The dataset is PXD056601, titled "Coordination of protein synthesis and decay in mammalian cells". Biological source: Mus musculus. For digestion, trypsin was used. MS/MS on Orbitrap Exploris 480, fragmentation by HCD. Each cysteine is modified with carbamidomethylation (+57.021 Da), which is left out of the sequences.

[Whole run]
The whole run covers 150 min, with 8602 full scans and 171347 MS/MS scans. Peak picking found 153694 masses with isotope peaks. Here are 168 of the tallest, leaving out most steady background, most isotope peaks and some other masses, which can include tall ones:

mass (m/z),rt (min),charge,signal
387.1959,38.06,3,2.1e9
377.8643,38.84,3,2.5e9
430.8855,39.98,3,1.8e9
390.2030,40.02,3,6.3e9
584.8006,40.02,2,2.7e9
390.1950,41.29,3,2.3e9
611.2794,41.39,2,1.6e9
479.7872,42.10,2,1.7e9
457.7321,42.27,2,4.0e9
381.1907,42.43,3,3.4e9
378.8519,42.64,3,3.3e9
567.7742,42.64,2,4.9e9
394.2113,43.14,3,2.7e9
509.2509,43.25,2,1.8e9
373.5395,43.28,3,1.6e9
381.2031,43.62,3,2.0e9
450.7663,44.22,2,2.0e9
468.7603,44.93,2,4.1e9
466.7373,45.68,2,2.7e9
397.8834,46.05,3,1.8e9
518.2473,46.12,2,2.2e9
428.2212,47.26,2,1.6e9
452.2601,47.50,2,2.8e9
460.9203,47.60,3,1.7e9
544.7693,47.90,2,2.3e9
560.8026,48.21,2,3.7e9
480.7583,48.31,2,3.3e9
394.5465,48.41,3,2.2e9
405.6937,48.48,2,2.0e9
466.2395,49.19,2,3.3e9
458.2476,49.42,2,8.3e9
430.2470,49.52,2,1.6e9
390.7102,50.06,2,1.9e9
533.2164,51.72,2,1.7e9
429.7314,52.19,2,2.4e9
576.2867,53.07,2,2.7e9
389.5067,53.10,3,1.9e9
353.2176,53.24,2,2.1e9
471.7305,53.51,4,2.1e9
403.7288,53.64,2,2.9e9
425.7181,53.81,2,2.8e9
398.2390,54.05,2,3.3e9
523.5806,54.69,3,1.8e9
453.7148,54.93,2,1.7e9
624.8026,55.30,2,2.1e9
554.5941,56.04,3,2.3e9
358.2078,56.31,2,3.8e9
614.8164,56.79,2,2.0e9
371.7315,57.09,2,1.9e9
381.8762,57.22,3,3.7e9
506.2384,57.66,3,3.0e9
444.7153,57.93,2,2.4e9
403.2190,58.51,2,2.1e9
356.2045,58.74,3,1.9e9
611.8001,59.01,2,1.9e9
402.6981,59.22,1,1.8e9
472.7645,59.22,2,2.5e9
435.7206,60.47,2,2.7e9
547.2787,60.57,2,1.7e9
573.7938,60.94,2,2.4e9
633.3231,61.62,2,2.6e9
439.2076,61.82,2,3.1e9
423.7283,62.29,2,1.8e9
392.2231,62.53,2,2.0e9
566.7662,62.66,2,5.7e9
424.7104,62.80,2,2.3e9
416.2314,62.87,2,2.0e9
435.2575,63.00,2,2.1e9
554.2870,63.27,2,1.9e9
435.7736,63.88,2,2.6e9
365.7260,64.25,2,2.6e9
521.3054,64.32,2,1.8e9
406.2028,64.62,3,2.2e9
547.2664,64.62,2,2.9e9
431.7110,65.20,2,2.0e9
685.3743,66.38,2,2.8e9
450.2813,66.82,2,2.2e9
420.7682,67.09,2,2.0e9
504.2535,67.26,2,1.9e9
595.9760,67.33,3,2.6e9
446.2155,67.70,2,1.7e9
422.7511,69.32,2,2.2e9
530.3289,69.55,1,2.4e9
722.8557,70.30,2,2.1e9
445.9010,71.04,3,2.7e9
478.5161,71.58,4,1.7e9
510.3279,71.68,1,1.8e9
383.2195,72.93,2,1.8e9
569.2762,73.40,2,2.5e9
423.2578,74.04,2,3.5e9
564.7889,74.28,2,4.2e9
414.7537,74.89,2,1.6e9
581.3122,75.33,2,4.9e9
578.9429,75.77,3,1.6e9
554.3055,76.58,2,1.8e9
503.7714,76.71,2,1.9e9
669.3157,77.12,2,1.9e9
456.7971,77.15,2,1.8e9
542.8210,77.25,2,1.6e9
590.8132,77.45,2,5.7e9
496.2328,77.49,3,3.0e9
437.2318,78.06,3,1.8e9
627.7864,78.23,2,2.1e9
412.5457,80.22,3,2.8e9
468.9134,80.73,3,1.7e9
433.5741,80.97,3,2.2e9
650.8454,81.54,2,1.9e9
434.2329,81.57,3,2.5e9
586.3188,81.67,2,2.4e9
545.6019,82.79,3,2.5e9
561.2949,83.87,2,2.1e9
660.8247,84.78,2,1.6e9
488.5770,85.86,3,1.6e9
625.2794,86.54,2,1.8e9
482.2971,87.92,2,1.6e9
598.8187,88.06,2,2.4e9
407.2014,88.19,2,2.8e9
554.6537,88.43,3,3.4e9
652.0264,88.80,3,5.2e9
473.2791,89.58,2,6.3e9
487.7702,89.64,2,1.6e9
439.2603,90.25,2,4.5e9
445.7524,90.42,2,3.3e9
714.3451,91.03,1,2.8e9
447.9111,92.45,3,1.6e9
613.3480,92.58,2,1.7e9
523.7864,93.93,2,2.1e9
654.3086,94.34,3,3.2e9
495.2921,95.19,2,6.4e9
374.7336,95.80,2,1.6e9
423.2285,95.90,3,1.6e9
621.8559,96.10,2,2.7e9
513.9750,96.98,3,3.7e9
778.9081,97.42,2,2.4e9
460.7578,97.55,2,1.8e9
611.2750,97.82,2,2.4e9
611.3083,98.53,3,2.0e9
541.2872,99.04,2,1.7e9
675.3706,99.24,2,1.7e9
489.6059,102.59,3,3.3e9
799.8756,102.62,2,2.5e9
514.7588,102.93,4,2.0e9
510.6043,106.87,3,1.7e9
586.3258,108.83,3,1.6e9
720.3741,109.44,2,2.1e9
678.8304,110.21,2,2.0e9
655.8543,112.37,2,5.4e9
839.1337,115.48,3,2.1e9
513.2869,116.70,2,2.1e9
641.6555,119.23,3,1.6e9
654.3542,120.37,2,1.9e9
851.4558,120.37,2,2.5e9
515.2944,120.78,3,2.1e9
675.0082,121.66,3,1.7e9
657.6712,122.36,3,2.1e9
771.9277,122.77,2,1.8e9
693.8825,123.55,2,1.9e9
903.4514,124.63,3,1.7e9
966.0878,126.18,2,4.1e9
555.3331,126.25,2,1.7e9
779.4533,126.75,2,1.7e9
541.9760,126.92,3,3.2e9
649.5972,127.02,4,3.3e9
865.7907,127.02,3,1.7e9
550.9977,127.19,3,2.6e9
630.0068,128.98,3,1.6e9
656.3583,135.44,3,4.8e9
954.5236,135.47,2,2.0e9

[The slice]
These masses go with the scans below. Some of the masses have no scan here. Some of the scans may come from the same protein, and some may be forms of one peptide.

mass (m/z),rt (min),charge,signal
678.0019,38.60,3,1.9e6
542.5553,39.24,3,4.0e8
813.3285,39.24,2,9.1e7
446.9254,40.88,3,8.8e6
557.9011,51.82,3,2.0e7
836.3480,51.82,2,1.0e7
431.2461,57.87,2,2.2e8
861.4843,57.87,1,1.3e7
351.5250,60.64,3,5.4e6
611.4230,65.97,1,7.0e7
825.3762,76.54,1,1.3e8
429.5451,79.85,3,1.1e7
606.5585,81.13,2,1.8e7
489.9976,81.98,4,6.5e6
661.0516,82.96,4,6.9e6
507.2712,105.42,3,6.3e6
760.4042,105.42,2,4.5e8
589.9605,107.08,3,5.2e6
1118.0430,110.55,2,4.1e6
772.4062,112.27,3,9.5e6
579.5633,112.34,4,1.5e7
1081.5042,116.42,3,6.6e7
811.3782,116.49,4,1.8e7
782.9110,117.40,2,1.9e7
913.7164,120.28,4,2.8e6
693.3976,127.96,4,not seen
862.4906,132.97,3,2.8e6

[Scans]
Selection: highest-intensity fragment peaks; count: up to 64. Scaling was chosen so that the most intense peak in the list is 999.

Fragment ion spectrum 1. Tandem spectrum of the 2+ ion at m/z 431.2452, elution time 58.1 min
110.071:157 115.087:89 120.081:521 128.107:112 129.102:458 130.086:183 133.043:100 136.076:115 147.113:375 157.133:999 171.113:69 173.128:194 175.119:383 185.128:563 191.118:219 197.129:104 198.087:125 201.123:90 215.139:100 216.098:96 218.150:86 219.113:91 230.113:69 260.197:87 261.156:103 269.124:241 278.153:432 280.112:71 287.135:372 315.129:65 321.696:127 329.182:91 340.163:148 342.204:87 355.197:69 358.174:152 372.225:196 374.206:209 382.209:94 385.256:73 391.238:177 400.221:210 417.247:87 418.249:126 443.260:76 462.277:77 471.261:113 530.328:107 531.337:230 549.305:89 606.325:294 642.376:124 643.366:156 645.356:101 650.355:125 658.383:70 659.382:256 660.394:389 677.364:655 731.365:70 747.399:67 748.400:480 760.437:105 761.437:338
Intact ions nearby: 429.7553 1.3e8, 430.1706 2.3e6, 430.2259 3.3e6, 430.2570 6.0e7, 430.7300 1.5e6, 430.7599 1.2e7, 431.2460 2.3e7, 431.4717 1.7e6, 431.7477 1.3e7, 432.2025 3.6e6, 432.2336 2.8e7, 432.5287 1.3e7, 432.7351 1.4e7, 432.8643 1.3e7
Call: LAAGSAIMK
Estimated probability: 99%
Alternative assignments: none found
What each peak is: 157.13 (a2); 677.36 (y7); 185.13 (b2); 748.40 (y8); 129.10 (y1-H2O); 278.15 (y2); 147.11 (y1); 287.14 (internal-AAGS); 606.33 (y6); 400.22 (b5); 374.21 (y3-NH3); 372.23 (a5); 130.09 (y1-NH3); 391.24 (y3); 198.09 (internal-AGS-H2O); 216.10 (internal-AGS); 382.21 (b5-H2O); 329.18 (internal-GSAI); 549.31 (y5); 462.28 (y4)

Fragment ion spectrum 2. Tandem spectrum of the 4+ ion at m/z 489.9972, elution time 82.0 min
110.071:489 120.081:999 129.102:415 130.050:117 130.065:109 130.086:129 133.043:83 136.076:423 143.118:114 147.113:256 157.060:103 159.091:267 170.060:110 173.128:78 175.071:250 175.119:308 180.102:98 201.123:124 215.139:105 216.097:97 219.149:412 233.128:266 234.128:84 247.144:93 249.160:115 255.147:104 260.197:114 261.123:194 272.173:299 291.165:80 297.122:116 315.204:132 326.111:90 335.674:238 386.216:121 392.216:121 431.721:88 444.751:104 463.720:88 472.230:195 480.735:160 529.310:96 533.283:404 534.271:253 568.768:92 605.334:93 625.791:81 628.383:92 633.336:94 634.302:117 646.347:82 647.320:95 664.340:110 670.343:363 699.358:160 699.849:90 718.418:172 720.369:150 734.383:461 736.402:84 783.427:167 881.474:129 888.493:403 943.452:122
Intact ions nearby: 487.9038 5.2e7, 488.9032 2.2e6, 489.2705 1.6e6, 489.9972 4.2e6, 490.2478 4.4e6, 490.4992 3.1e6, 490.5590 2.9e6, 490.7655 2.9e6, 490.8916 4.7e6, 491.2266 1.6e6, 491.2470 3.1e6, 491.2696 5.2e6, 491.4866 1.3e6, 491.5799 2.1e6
Call: NEWIQFNHPYVEKPR
Estimated probability: 90%
Alternative assignments: none found
What each peak is: 120.08 (imm F); 110.07 (imm H); 136.08 (imm Y); 888.49 (y7); 175.12 (y1); 272.17 (y2); 159.09 (imm W); 699.36 (y11-NH3(2+)); 444.75 (y7(2+)); 255.15 (y2-NH3); 216.10 (a2); 529.31 (y4); 628.38 (y5)
Probable second peptide in the scan: FVTVGWGSK, charge 2, m/z 490.76; its peaks: 147.11 (y1); 247.14 (b2); 291.17 (y3); 534.27 (y5); 633.34 (y6); 734.38 (y7)

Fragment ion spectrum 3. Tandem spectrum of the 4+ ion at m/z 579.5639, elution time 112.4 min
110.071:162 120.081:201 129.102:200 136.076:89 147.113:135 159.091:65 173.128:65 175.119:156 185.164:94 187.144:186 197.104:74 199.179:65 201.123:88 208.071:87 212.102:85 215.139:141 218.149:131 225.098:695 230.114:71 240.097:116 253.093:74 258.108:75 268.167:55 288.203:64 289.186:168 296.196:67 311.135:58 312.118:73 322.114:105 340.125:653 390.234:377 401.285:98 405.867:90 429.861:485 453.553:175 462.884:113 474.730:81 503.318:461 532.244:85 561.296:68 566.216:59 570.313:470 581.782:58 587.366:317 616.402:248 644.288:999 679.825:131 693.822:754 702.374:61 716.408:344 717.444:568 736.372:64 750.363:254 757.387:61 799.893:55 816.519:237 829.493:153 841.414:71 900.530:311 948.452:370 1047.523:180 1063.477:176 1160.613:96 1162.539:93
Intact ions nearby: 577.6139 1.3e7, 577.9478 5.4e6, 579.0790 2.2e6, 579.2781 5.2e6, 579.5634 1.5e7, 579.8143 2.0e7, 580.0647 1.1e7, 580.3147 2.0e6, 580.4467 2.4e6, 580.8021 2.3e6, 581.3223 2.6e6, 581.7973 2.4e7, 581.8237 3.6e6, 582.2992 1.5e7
Call: SHDPEEAIRHDVIVTIITAAK
Estimated probability: 99%
Alternative assignments: none found
What each peak is: 644.29 (b11(2+)); 693.82 (b12(2+)); 225.10 (b2); 340.13 (b3); 717.44 (y7); 429.86 (b11(3+)); 503.32 (y5); 390.23 (y4); 750.36 (b13(2+)); 616.40 (y6); 816.52 (y8); 129.10 (y1-H2O); 187.14 (internal-TI-CO); 289.19 (y3); 110.07 (imm H); 215.14 (internal-TI); 147.11 (y1); 218.15 (y2); 462.88 (b12(3+)); 322.11 (b3-H2O); 201.12 (y2-NH3); 253.09 (internal-HD); 197.10 (a2); 841.41 (b15-H2O(2+)); 566.22 (b5); 799.89 (b14(2+))
Probable second peptide in the scan: QEALEWLIR, charge 2, m/z 579.32; its peaks: 175.12 (y1); 258.11 (b2); 288.20 (y2); 401.29 (y3); 587.37 (y4); 716.41 (y5); 829.49 (y6); 900.53 (y7)

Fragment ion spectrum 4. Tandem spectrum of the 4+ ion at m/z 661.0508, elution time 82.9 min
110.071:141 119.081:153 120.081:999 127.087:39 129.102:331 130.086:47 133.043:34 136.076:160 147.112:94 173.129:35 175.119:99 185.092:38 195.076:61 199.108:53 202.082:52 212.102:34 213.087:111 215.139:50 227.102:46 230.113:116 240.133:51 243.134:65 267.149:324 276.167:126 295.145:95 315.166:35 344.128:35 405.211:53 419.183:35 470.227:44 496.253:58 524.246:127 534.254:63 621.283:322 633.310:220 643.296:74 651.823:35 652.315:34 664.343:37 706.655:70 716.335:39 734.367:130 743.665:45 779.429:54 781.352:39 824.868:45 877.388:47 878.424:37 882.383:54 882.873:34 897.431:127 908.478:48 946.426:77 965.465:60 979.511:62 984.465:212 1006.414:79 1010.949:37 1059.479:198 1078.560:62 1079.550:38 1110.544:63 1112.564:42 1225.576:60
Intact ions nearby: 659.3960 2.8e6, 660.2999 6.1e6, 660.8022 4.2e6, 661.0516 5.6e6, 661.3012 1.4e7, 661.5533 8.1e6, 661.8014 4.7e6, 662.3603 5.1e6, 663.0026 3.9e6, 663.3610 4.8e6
Call: FFTQPEKDFCNDKSYISEETR
Estimated probability: 99%
Alternative assignments: none found
What each peak is: 120.08 (imm F); 267.15 (a2); 621.28 (y5); 984.47 (y8); 1059.48 (y17(2+)); 136.08 (imm Y); 734.37 (y6); 524.25 (b4); 897.43 (y7); 276.17 (y2); 230.11 (internal-TQ); 175.12 (y1); 295.15 (b2); 946.43 (y15(2+)); 706.66 (y17(3+)); 534.25 (y4); 496.25 (a4); 882.38 (y14(2+)); 405.21 (y3); 199.11 (internal-PE-CO); 227.10 (internal-PE); 824.87 (y13(2+)); 470.23 (internal-PEKD); 1112.56 (y9); 1010.95 (b16(2+)); 133.04 (imm C(cam)); 212.10 (internal-TQ-H2O)

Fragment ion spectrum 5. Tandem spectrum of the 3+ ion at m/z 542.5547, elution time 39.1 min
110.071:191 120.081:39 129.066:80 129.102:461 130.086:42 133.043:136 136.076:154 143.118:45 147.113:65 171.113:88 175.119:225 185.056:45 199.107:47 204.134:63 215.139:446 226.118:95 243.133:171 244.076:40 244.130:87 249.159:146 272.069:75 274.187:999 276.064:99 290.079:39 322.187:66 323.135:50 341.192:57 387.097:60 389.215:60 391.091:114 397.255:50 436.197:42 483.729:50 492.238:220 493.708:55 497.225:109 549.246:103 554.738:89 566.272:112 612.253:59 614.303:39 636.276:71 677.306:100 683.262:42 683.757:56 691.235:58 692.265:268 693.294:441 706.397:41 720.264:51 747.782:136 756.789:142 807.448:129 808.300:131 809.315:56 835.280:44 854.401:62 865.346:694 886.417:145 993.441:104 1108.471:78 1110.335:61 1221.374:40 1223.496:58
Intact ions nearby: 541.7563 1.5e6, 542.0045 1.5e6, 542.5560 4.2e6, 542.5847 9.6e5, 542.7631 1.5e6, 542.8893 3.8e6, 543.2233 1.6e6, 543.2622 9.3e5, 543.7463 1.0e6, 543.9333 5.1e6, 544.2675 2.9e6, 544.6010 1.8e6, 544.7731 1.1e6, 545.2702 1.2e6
Call: IECDDKGDGSCDVR
Estimated probability: 99%
Alternative assignments: none found
What each peak is: 274.19 (y2); 865.35 (y8); 215.14 (a2); 693.29 (y6); 692.27 (y12(2+)); 175.12 (y1); 243.13 (b2); 756.79 (y13(2+)); 747.78 (y13-H2O(2+)); 133.04 (imm C(cam)); 391.09 (internal-CDD); 497.23 (y9(2+)); 993.44 (y9); 549.25 (y4); 276.06 (internal-CD); 554.74 (y10(2+)); 244.13 (internal-DK); 1108.47 (y10); 272.07 (internal-EC-H2O); 636.28 (y5); 389.22 (y3); 612.25 (y11(2+)); 1223.50 (y11); 683.76 (y12-NH3(2+)); 683.26 (y12-H2O(2+)); 290.08 (internal-EC)

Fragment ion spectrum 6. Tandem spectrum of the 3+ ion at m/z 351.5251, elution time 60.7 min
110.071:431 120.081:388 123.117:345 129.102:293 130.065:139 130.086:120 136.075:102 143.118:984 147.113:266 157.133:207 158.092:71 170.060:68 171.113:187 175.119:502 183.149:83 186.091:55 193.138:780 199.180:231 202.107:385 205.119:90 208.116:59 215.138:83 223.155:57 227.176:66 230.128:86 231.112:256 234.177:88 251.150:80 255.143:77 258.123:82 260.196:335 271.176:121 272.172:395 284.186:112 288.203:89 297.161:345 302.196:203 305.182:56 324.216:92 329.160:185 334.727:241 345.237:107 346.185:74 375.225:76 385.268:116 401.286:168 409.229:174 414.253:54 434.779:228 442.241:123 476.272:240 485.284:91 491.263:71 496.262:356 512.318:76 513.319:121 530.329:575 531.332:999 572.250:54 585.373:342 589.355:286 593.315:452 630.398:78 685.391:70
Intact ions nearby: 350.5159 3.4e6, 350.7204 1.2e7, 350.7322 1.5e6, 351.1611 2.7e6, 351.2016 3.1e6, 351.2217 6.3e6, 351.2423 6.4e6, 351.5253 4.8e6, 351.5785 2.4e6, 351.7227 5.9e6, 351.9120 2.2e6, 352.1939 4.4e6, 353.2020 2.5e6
Call: QFAIPSHPR
Estimated probability: 99%
Alternative assignments: none found
What each peak is: 175.12 (y1); 593.32 (y5); 110.07 (imm H); 272.17 (y2); 120.08 (imm F); 496.26 (y4); 297.16 (y5(2+)); 329.16 (b3-H2O); 409.23 (y3); 442.24 (b4-H2O); 205.12 (y3(2+)); 258.12 (b2-H2O); 255.14 (y2-NH3); 158.09 (y1-NH3)

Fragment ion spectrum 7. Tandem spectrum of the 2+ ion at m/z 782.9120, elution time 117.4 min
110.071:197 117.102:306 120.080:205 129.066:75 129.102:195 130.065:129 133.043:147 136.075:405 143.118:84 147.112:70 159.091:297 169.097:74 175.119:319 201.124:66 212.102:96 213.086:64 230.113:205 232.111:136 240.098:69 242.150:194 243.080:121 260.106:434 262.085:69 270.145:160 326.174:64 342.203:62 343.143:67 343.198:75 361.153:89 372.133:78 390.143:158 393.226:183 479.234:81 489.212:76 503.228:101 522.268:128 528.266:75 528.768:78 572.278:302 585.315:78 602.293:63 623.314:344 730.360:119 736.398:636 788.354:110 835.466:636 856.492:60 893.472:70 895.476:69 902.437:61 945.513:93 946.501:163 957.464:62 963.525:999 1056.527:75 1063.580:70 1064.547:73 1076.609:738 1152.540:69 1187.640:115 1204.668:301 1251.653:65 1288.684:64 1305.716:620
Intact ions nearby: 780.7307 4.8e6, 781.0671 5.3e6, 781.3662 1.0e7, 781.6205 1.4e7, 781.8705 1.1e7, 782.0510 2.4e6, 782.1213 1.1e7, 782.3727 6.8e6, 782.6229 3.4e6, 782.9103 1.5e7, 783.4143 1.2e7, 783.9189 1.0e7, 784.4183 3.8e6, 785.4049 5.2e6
Call: VCTQLQVLTEAFR
Estimated probability: 99%
Alternative assignments: none found
What each peak is: 963.53 (y8); 1076.61 (y9); 835.47 (y7); 736.40 (y6); 1305.72 (y11); 260.11 (b2); 623.31 (y5); 175.12 (y1); 1204.67 (y10); 230.11 (internal-TQ); 120.08 (imm F); 242.15 (internal-QL); 393.23 (y3); 946.50 (y8-NH3); 390.14 (internal-CTQ); 133.04 (imm C(cam)); 232.11 (a2); 522.27 (y4); 730.36 (b6); 1187.64 (y10-NH3); 503.23 (internal-CTQL); 212.10 (internal-TQ-H2O); 945.51 (y8-H2O); 361.15 (b3); 372.13 (internal-CTQ-H2O); 489.21 (b4); 343.20 (internal-TQL); 262.09 (internal-CT); 343.14 (b3-H2O); 1288.68 (y11-NH3); 602.29 (b5)

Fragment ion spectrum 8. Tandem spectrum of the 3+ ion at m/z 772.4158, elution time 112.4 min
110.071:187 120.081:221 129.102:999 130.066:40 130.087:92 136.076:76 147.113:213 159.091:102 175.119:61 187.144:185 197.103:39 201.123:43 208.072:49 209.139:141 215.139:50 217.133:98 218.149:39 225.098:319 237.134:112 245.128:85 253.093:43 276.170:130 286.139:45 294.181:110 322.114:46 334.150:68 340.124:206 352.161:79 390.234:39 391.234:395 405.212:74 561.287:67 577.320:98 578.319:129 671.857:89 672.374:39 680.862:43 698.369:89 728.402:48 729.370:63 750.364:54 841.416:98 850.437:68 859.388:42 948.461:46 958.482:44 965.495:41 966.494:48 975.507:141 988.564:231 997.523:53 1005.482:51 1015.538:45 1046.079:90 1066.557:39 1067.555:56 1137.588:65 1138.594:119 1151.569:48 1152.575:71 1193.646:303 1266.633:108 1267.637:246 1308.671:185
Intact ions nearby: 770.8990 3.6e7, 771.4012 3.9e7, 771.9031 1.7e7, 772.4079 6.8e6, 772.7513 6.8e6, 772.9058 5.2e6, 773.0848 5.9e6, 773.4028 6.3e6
The same neutral mass as scan 3, in a different charge state and at about the same time. Recurring here: scan 3's b2, b3, b13(2+), y1, y2 and y4.
Call: SHDPEEAIRHDVIVTIITAAK
Estimated probability: 90%
Alternative assignments: none found
What each peak is: 129.10 (y1-H2O); 225.10 (b2); 988.56 (y18(2+)); 147.11 (y1); 340.12 (b3); 110.07 (imm H); 841.42 (b15-H2O(2+)); 130.09 (y1-NH3); 1046.08 (y19(2+)); 352.16 (internal-HDV); 750.36 (b13(2+)); 322.11 (b3-H2O); 201.12 (y2-NH3); 390.23 (y4); 218.15 (y2); 197.10 (a2)

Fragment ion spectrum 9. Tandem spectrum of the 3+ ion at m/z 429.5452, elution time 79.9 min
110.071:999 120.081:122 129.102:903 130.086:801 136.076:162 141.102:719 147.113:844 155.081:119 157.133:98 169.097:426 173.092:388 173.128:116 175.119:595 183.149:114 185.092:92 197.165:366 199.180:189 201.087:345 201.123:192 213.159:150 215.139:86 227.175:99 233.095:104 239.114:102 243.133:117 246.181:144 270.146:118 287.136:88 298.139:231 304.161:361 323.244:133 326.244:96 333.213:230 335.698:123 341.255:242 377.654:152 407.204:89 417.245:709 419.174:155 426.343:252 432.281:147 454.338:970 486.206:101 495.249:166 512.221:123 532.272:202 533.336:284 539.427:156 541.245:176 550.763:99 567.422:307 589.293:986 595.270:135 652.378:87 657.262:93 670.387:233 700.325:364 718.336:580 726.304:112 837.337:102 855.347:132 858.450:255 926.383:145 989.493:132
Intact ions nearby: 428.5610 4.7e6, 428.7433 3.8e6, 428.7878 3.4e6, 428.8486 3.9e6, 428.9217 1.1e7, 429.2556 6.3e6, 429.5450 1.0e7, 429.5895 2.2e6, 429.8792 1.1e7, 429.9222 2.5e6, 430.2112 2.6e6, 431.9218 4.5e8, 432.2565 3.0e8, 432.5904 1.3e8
Call: PAEMGMHTVSVK
Estimated probability: 99%
Alternative assignments: none found
What each peak is: 110.07 (imm H); 129.10 (y1-H2O); 147.11 (y1); 130.09 (y1-NH3); 141.10 (a2); 169.10 (b2); 858.45 (y8); 670.39 (y6); 298.14 (b3); 333.21 (y3); 495.25 (y9(2+)); 419.17 (b8-H2O(2+)); 377.65 (b7(2+)); 432.28 (y4); 246.18 (y2); 855.35 (b8); 989.49 (y9); 512.22 (b10-H2O(2+)); 335.70 (y6(2+)); 270.15 (a3); 837.34 (b8-H2O); 486.21 (b5); 550.76 (y10-H2O(2+)); 652.38 (y6-H2O)

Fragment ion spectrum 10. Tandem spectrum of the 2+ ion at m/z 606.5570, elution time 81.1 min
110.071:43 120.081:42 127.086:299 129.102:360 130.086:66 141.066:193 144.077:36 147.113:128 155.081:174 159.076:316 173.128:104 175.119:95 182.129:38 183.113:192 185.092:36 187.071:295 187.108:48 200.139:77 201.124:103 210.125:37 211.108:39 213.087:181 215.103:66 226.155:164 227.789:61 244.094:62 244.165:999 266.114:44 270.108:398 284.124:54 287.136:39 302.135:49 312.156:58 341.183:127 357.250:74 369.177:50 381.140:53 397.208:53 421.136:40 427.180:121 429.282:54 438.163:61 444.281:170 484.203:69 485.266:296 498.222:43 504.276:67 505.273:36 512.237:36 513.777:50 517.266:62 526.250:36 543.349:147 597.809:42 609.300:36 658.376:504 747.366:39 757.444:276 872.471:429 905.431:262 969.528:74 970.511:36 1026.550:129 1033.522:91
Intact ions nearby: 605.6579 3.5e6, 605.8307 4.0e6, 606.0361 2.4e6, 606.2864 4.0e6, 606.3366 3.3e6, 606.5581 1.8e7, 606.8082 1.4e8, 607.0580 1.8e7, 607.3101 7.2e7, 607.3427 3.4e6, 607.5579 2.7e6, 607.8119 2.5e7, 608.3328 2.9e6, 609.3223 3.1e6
Call: no reliable match
A peptide near this m/z would explain some peaks: GEGPDVDVSLPK, charge 2, m/z 606.81; its peaks: 147.11 (y1); 187.07 (b2); 244.09 (b3); 244.17 (y2); 357.25 (y3); 444.28 (y4); 543.35 (y5); 658.38 (y6); 757.44 (y7); 872.47 (y8); 969.53 (y9); 1026.55 (y10)

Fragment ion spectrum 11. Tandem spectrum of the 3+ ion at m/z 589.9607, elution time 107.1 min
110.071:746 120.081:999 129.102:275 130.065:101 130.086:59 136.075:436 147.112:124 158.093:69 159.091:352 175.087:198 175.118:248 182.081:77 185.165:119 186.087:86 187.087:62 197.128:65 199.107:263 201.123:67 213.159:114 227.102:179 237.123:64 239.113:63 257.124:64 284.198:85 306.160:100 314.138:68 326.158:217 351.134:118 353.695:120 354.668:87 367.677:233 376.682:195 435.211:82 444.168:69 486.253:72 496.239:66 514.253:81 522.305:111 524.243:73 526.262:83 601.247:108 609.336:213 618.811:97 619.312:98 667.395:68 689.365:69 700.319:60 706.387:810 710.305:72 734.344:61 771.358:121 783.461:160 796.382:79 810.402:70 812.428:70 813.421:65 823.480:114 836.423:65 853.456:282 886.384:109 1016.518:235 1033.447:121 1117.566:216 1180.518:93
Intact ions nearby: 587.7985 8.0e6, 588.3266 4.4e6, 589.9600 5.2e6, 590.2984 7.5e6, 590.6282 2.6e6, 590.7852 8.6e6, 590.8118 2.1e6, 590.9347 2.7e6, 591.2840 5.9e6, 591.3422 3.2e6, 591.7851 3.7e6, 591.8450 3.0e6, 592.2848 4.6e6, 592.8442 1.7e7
Call: unassigned
A peptide near this m/z would explain some peaks: FWNAAFFDAVHCER, charge 3, m/z 590.60; its peaks: 175.12 (y1); 601.25 (y4); 700.32 (y5); 771.36 (y6); 886.38 (y7); 1033.45 (y8); 1180.52 (y9)

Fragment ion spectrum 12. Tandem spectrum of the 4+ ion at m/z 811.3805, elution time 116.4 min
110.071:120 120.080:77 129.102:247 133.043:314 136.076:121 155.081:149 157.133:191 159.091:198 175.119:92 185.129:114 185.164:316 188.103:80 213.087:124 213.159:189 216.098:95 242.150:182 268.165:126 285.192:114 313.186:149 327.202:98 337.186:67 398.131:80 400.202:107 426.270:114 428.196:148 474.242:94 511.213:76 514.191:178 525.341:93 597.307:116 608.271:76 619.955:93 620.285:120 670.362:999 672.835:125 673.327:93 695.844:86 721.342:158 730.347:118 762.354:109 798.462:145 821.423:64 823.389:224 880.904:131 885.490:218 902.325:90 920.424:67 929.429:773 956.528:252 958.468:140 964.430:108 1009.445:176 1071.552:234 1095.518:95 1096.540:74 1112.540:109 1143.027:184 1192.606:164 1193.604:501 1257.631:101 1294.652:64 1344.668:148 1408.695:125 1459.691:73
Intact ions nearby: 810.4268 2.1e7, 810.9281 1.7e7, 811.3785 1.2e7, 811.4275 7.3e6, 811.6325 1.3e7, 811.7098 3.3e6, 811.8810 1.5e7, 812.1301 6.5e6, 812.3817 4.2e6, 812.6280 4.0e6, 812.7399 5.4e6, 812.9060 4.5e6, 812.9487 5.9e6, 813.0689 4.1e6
Call: ALGALVDSCAPGLCPDWDSWDASKPVNNAR
Estimated probability: 99%
Alternative assignments: none found
What each peak is: 670.36 (y6); 929.43 (y16(2+)); 185.16 (internal-LV-CO); 133.04 (imm C(cam)); 956.53 (y9); 1071.55 (y10); 823.39 (y14(2+)); 885.49 (y8); 159.09 (imm W); 157.13 (a2); 213.16 (internal-LV); 1143.03 (y20(2+)); 242.15 (b3); 514.19 (internal-PDWD); 1009.45 (y17(2+)); 721.34 (y13-H2O(2+)); 155.08 (internal-PG); 313.19 (b4); 428.20 (internal-PGLC); 1344.67 (y12); 798.46 (y7); 958.47 (b10); 880.90 (y15(2+)); 268.17 (internal-PGL); 672.84 (y12(2+)); 213.09 (internal-PD); 620.29 (y16(3+) isotope); 730.35 (y13(2+)); 285.19 (a4); 185.13 (b2); 426.27 (b5); 1112.54 (b12); 762.35 (y20(3+)); 1257.63 (y11); 474.24 (y4); 525.34 (b6); 619.96 (y16(3+)); 175.12 (y1); 1459.69 (y13); 920.42 (y16-H2O(2+))

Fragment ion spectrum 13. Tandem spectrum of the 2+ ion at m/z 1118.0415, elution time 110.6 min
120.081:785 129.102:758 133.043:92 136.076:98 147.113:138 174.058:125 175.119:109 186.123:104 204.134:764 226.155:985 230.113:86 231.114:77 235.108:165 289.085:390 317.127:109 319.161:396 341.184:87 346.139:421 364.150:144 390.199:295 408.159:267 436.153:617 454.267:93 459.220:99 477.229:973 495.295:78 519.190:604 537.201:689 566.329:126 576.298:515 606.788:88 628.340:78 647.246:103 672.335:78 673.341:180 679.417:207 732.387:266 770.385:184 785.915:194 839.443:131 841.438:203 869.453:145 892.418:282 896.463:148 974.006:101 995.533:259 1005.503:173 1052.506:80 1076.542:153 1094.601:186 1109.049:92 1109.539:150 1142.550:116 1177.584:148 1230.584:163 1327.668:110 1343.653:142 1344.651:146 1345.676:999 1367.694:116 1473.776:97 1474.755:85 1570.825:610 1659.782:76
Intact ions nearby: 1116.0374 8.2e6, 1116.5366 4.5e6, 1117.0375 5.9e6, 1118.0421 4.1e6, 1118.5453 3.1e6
Call: (+42.01)-MDFTQPKPATALCGVVSADGK
Estimated probability: 99%
Alternative assignments: none found
What each peak is: 1345.68 (y14); 226.16 (internal-PK); 477.23 (y5); 120.08 (imm F); 204.13 (y2); 129.10 (y1-H2O); 537.20 (b4); 436.15 (b3); 1570.83 (y16); 519.19 (b4-H2O); 576.30 (y6); 346.14 (internal-DFT-H2O); 319.16 (y3); 289.09 (b2); 390.20 (y4); 892.42 (y9); 408.16 (a3); 732.39 (y8); 841.44 (y17-NH3(2+)); 785.92 (y16(2+)); 673.34 (y14(2+)); 1005.50 (y10); 1230.58 (b11); 1076.54 (y11); 1177.58 (y12); 1344.65 (b12 isotope); 364.15 (internal-DFT); 1343.65 (b12); 147.11 (y1); 566.33 (internal-PKPATA); 174.06 (b1); 1327.67 (y14-H2O); 317.13 (internal-CGV); 186.12 (y2-H2O); 647.25 (b5-H2O); 974.01 (y19(2+)); 459.22 (y5-H2O); 1473.78 (y15); 454.27 (internal-PATAL); 133.04 (imm C(cam)); 606.79 (b11-H2O(2+)); 341.18 (internal-PATA); 230.11 (internal-TQ); 495.30 (internal-PKPAT); 672.34 (b12(2+)); 1659.78 (b15)

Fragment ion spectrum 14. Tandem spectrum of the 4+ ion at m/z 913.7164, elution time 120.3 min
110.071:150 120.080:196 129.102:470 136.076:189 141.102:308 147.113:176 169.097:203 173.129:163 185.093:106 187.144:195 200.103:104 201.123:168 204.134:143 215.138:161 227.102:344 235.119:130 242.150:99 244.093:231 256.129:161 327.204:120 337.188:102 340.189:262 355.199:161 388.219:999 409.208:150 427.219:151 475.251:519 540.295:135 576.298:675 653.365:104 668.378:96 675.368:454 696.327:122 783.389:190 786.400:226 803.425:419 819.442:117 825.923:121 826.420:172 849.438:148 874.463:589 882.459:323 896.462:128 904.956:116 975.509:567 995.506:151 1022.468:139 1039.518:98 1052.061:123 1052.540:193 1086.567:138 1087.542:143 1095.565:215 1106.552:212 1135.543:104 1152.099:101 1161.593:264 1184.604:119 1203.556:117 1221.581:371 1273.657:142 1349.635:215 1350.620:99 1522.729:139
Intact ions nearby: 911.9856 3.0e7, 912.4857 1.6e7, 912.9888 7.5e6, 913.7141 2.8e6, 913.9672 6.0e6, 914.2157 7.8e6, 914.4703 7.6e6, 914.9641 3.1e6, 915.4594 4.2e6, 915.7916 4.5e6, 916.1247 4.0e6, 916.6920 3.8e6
Call: APSVANIGSHCDLSLKIPEISIQDMTAQVTSPSGK
Estimated probability: 99%
Alternative assignments: none found
What each peak is: 388.22 (y4); 576.30 (y6); 874.46 (y9); 975.51 (y10); 475.25 (y5); 129.10 (y1-H2O); 675.37 (y7); 803.43 (y8); 1221.58 (y12); 227.10 (internal-PE); 882.46 (b17(2+)); 141.10 (a2); 340.19 (internal-IPE); 244.09 (internal-QD); 786.40 (y8-NH3); 1095.57 (b21(2+)); 1349.64 (y13); 1106.55 (y11); 169.10 (b2); 147.11 (y1); 826.42 (b16(2+) isotope); 201.12 (internal-LS); 173.13 (internal-LS-CO); 256.13 (b3); 355.20 (b4); 995.51 (b19(2+)); 427.22 (internal-PEIS); 110.07 (imm H); 849.44 (b24(3+)); 204.13 (y2); 1273.66 (b24(2+)); 1522.73 (b15); 1086.57 (b21-H2O(2+)); 696.33 (b14-H2O(2+)); 825.92 (b16(2+)); 327.20 (a4); 1203.56 (y12-H2O); 185.09 (internal-PS); 653.37 (b7); 200.10 (internal-AQ); 337.19 (b4-H2O); 1152.10 (b22(2+)); 242.15 (internal-IQ)

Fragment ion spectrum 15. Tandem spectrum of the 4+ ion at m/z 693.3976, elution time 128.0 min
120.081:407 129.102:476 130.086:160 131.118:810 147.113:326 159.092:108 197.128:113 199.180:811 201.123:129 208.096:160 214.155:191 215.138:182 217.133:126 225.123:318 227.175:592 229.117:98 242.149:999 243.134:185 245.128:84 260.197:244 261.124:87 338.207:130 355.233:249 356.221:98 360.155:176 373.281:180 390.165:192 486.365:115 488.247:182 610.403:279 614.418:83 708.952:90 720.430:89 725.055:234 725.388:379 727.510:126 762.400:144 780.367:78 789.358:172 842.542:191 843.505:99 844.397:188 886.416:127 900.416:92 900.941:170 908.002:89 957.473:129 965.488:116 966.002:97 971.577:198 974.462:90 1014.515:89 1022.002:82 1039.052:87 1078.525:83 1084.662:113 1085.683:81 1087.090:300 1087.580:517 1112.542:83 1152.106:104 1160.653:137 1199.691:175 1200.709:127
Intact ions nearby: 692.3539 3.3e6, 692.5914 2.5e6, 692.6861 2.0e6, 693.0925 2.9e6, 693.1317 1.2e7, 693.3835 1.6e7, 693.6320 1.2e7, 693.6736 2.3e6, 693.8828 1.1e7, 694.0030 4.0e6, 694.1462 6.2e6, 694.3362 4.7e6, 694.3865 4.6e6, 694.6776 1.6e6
Call: GKEIDIDDVAAINPELLQLLPLRPK
Estimated probability: 60%
Alternative assignments: none found
What each peak is: 129.10 (y1-H2O); 147.11 (y1); 610.40 (y5); 130.09 (y1-NH3); 886.42 (b8); 708.95 (y12(2+))

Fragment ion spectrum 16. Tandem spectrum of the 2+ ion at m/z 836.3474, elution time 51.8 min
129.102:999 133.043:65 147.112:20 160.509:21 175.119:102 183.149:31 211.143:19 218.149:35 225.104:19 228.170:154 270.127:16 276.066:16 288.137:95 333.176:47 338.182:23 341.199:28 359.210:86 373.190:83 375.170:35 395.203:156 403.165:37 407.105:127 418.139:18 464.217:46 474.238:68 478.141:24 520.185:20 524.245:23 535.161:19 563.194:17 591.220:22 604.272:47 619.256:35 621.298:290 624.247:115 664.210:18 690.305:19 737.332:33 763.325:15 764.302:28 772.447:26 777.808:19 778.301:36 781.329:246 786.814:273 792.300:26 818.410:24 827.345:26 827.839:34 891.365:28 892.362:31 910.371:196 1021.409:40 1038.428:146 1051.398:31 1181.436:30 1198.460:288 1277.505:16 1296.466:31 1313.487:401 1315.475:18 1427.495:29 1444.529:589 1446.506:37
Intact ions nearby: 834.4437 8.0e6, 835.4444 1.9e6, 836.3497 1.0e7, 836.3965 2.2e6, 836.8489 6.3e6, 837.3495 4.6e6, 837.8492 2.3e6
Call: VKMDCQECPEGYR
Estimated probability: 99%
Alternative assignments: none found
What each peak is: 1444.53 (y11); 1313.49 (y10); 621.30 (y5); 1198.46 (y9); 786.81 (y12(2+)); 781.33 (y6); 910.37 (y7); 395.20 (y3); 228.17 (b2); 1038.43 (y8); 407.11 (internal-MDC); 175.12 (y1); 359.21 (b3); 474.24 (b4); 133.04 (imm C(cam)); 604.27 (y5-NH3); 1021.41 (y8-NH3); 778.30 (y12-NH3(2+)); 375.17 (internal-KMD); 827.84 (prec-NH3(2+)); 892.36 (y7-H2O); 1051.40 (b8); 1296.47 (y10-NH3); 1181.44 (y9-NH3); 1427.50 (y11-NH3); 341.20 (b3-H2O); 764.30 (y6-NH3); 891.37 (b7); 827.35 (prec-H2O(2+)); 524.25 (y4); 338.18 (y2); 591.22 (y9-NH3(2+)); 535.16 (internal-MDCQ); 777.81 (y12-H2O(2+)); 211.14 (b2-NH3); 418.14 (internal-CQE); 276.07 (internal-DC); 1277.51 (b10); 763.33 (y6-H2O)

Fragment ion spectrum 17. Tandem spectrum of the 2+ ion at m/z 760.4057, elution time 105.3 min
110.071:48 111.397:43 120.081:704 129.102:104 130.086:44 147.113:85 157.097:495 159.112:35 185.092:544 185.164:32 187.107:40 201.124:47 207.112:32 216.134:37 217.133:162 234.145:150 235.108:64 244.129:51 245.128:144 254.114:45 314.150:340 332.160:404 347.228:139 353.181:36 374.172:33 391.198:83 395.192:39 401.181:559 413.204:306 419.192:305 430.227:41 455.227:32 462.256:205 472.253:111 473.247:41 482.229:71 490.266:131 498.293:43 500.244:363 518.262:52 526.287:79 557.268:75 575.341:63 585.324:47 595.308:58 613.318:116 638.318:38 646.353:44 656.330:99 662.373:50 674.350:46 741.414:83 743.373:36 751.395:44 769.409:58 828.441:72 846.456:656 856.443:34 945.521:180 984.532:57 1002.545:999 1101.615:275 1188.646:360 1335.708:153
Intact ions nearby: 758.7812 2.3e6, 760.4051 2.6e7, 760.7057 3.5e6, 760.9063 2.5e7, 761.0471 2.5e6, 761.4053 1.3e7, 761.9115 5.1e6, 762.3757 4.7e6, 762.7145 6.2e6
Call: SPFSVGVSPSLDLSK
Estimated probability: 99%
Alternative assignments: none found
What each peak is: 1002.55 (y10); 120.08 (imm F); 846.46 (y8); 401.18 (b4-H2O); 185.09 (b2); 157.10 (a2); 332.16 (b3); 1188.65 (y12); 314.15 (b3-H2O); 413.20 (internal-PSLD); 419.19 (b4); 1101.62 (y11); 462.26 (y4); 945.52 (y9); 217.13 (internal-PF-CO); 1335.71 (y13); 234.15 (y2); 245.13 (internal-PF); 347.23 (y3); 490.27 (a5); 613.32 (internal-PSLDLS); 129.10 (y1-H2O); 147.11 (y1); 391.20 (a4); 741.41 (y7-H2O); 526.29 (internal-PSLDL); 557.27 (b6-H2O); 828.44 (y8-H2O); 235.11 (internal-FS); 575.34 (y5); 984.53 (y10-H2O); 518.26 (b5); 244.13 (internal-SVG); 662.37 (y6); 201.12 (internal-SL); 674.35 (b7); 130.09 (y1-NH3); 751.40 (prec-H2O(2+)); 646.35 (a7); 187.11 (internal-SV); 216.13 (y2-H2O); 743.37 (b8-H2O); 159.11 (internal-SV-CO); 207.11 (internal-FS-CO)

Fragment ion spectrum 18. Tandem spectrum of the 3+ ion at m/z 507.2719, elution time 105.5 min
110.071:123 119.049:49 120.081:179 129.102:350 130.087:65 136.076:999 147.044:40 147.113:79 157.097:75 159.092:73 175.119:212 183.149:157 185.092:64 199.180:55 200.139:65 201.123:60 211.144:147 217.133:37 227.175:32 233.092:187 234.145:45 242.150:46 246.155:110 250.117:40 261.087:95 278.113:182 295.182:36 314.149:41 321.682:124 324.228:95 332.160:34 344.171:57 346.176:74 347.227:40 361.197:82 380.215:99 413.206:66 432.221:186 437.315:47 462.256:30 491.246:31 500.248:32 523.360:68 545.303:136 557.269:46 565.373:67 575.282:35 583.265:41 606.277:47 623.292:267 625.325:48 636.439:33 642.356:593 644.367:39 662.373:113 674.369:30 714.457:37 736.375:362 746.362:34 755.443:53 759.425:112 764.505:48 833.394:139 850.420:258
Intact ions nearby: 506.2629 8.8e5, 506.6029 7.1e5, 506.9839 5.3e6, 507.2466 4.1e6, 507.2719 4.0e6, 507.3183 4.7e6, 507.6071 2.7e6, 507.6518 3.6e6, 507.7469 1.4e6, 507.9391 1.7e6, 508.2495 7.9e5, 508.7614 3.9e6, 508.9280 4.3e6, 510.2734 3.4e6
The same neutral mass as scan 17, at another charge and at about the same time. Shared peaks include scan 17's b2, b3, y1, y2, y3, y4 and y6.
Call: SPFSVGVSPSLDLSK
Estimated probability: 99%
Alternative assignments: none found
What each peak is: 129.10 (y1-H2O); 120.08 (imm F); 662.37 (y6); 759.43 (y7); 380.22 (y7(2+)); 147.11 (y1); 157.10 (a2); 130.09 (y1-NH3); 185.09 (b2); 557.27 (b6-H2O); 234.15 (y2); 314.15 (b3-H2O); 347.23 (y3); 644.37 (y6-H2O); 575.28 (b6); 332.16 (b3); 500.25 (b5-H2O); 462.26 (y4)
Probable second peptide in the scan: AKPLILQLPIGEAR, charge 3, m/z 506.98; its peaks: 175.12 (y1); 200.14 (b2); 246.16 (y2); 432.22 (y4); 523.36 (b5); 545.30 (y5); 642.36 (y6); 755.44 (y7); 764.51 (b7)

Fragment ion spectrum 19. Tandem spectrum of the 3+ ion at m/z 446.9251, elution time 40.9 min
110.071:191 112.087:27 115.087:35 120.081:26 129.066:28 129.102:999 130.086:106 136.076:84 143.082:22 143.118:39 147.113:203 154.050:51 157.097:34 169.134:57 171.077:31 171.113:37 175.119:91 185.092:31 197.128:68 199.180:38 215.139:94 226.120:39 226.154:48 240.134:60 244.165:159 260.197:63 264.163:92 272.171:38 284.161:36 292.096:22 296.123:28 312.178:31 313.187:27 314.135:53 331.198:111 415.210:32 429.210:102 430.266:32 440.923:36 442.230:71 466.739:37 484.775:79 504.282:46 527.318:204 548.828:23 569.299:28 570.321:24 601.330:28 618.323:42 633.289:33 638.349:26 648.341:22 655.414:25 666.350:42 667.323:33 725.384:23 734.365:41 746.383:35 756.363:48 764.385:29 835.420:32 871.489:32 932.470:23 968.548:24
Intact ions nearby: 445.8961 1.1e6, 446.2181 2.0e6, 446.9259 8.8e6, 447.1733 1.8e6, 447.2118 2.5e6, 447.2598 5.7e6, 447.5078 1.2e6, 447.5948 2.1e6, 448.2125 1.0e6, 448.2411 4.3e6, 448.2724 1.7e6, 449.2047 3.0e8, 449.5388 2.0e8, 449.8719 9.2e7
Call: EIKPSEKPVSPK
Estimated probability: 99%
Alternative assignments: none found
What each peak is: 129.10 (y1-H2O); 527.32 (y5); 147.11 (y1); 244.17 (y2); 331.20 (y3); 130.09 (y1-NH3); 215.14 (a2); 264.16 (y5(2+)); 484.78 (y9(2+)); 442.23 (internal-KPSE); 314.14 (internal-PSE); 226.15 (y2-H2O); 666.35 (b6-H2O); 284.16 (internal-PVS); 440.92 (prec-H2O(3+)); 157.10 (y3-H2O(2+)); 430.27 (y4); 871.49 (y8); 296.12 (internal-PSE-H2O); 313.19 (y3-H2O); 638.35 (internal-PSEKPV); 655.41 (y6); 968.55 (y9)
Probable second peptide in the scan: SM(+15.99)GLPTSDEQKK, charge 3, m/z 446.22; its peaks: 292.10 (b3); 734.37 (y6); 835.42 (y7); 932.47 (y8)

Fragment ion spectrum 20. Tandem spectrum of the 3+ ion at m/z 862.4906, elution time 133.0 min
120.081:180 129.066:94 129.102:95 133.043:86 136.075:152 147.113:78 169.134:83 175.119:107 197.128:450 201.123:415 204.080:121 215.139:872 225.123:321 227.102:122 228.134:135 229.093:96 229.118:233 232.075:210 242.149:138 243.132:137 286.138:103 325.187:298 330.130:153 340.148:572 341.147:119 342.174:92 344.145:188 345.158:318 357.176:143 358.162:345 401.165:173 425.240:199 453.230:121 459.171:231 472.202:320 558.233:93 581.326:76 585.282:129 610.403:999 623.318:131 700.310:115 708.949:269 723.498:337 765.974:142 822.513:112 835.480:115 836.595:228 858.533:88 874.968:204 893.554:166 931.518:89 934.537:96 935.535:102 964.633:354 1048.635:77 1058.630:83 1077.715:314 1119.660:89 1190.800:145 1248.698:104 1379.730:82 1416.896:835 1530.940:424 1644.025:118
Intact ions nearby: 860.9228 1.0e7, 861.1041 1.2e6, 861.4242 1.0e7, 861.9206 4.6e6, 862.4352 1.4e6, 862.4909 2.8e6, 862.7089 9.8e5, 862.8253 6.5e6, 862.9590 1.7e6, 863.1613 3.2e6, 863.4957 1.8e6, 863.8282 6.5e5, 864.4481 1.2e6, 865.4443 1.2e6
Call: EIDIDDVAAINPELLQLLPLRPK
Estimated probability: 99%
Alternative assignments: none found
What each peak is: 610.40 (y5); 215.14 (a2); 1416.90 (y12); 340.15 (b3-H2O); 1530.94 (y13); 201.12 (internal-ID-CO); 964.63 (y8); 358.16 (b3); 225.12 (b2-H2O); 1077.72 (y9); 325.19 (internal-INP); 708.95 (y12(2+)); 229.12 (internal-ID); 459.17 (internal-DIDD); 344.15 (internal-DID); 401.17 (internal-DDVA); 893.55 (y16(2+)); 330.13 (internal-DDV); 1190.80 (y10); 357.18 (internal-DVAA); 765.97 (y13(2+)); 242.15 (internal-LQ); 243.13 (b2); 228.13 (internal-IN); 227.10 (internal-PE); 341.15 (internal-NPE); 1644.03 (y14); 822.51 (y14(2+)); 286.14 (internal-DVA); 129.10 (y1-H2O); 147.11 (y1); 581.33 (internal-PELLQ)

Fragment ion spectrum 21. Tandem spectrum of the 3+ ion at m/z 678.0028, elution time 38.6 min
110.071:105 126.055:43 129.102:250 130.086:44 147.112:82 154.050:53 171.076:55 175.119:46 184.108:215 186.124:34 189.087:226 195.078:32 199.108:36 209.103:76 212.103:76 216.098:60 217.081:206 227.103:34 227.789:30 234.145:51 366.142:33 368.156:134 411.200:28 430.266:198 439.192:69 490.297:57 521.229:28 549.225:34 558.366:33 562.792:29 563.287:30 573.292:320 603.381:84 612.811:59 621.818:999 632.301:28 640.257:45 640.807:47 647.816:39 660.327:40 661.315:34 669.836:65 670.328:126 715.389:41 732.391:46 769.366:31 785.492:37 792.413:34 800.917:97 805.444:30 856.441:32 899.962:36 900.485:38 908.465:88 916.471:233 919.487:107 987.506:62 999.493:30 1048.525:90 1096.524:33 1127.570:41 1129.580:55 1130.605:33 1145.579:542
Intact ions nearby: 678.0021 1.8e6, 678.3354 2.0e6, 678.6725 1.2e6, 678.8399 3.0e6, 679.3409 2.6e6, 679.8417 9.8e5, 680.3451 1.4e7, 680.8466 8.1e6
Call: SESQGNATKNDDLNKPVSK
Estimated probability: 99%
Alternative assignments: none found
What each peak is: 129.10 (y1-H2O); 189.09 (a2); 217.08 (b2); 430.27 (y4); 800.92 (y15(2+)); 908.47 (y17(2+)); 147.11 (y1); 1129.58 (y10); 234.15 (y2); 130.09 (y1-NH3); 715.39 (y13(2+)); 785.49 (y7); 792.41 (y15-NH3(2+)); 558.37 (y5); 856.44 (y16-NH3(2+))
Probable second peptide in the scan: NPPENSDIGTGKK, charge 2, m/z 678.84; its peaks: 212.10 (b2); 490.30 (y5); 603.38 (y6); 805.44 (y8); 919.49 (y9); 1048.53 (y10); 1145.58 (y11)

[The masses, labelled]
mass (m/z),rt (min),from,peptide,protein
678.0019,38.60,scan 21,SESQGNATKNDDLNKPVSK,Pds5a
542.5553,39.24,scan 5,IECDDKGDGSCDVR,Flna (or a close relative)
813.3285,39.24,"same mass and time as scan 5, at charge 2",IECDDKGDGSCDVR,Flna (or a close relative)
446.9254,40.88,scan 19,EIKPSEKPVSPK,Arhgef7
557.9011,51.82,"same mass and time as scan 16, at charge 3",VKMDCQECPEGYR,Flna
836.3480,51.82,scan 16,VKMDCQECPEGYR,Flna
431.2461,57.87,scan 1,LAAGSAIMK,Pds5a
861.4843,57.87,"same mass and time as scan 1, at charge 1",LAAGSAIMK,Pds5a
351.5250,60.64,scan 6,QFAIPSHPR,Kif2c
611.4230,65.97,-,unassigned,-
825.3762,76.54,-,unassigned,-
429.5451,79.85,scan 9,PAEMGMHTVSVK,Flna
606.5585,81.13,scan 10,unassigned,-
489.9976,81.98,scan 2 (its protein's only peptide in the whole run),NEWIQFNHPYVEKPR,Klhdc2 (rests on one peptide)
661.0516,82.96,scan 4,FFTQPEKDFCNDKSYISEETR,Pds5a
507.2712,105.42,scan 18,SPFSVGVSPSLDLSK,Flna
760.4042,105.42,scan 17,SPFSVGVSPSLDLSK,Flna
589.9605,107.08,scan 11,unassigned,-
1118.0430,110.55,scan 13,(+42.01)-MDFTQPKPATALCGVVSADGK,Pds5a
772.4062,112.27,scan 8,SHDPEEAIRHDVIVTIITAAK,Pds5a
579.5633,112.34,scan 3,SHDPEEAIRHDVIVTIITAAK,Pds5a
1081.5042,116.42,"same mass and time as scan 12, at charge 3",ALGALVDSCAPGLCPDWDSWDASKPVNNAR,Flna
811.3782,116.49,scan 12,ALGALVDSCAPGLCPDWDSWDASKPVNNAR,Flna
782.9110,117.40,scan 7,VCTQLQVLTEAFR,Pef1
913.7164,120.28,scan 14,APSVANIGSHCDLSLKIPEISIQDMTAQVTSPSGK,Flna
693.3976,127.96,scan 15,GKEIDIDDVAAINPELLQLLPLRPK (uncertain),"Kif2c, if the peptide is right"
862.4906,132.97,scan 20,EIDIDDVAAINPELLQLLPLRPK,Kif2c

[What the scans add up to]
- Scans 1, 3, 4, 8, 13 and 21: 5 peptides of Sister chromatid cohesion protein PDS5 homolog A (Pds5a, Q6A026). These scans cover residues 1-21, 368-388, 889-897, 1106-1126 and 1274-1292 of its 1332 residues.
- Scans 5, 9, 12, 14, 16, 17 and 18: 6 peptides of Filamin-A (Flna, Q8BTM8). These scans cover residues 197-226, 621-634, 959-973, 2150-2184, 2204-2215 and 2472-2484 of its 2647 residues. 1 of the peptides could also come from a close relative.
- Scans 6 and 20: 2 peptides of Kinesin-like protein KIF2C (Kif2c, Q922S8). These scans cover residues 52-74 and 139-147 of its 721 residues. Scan 15 may belong here too.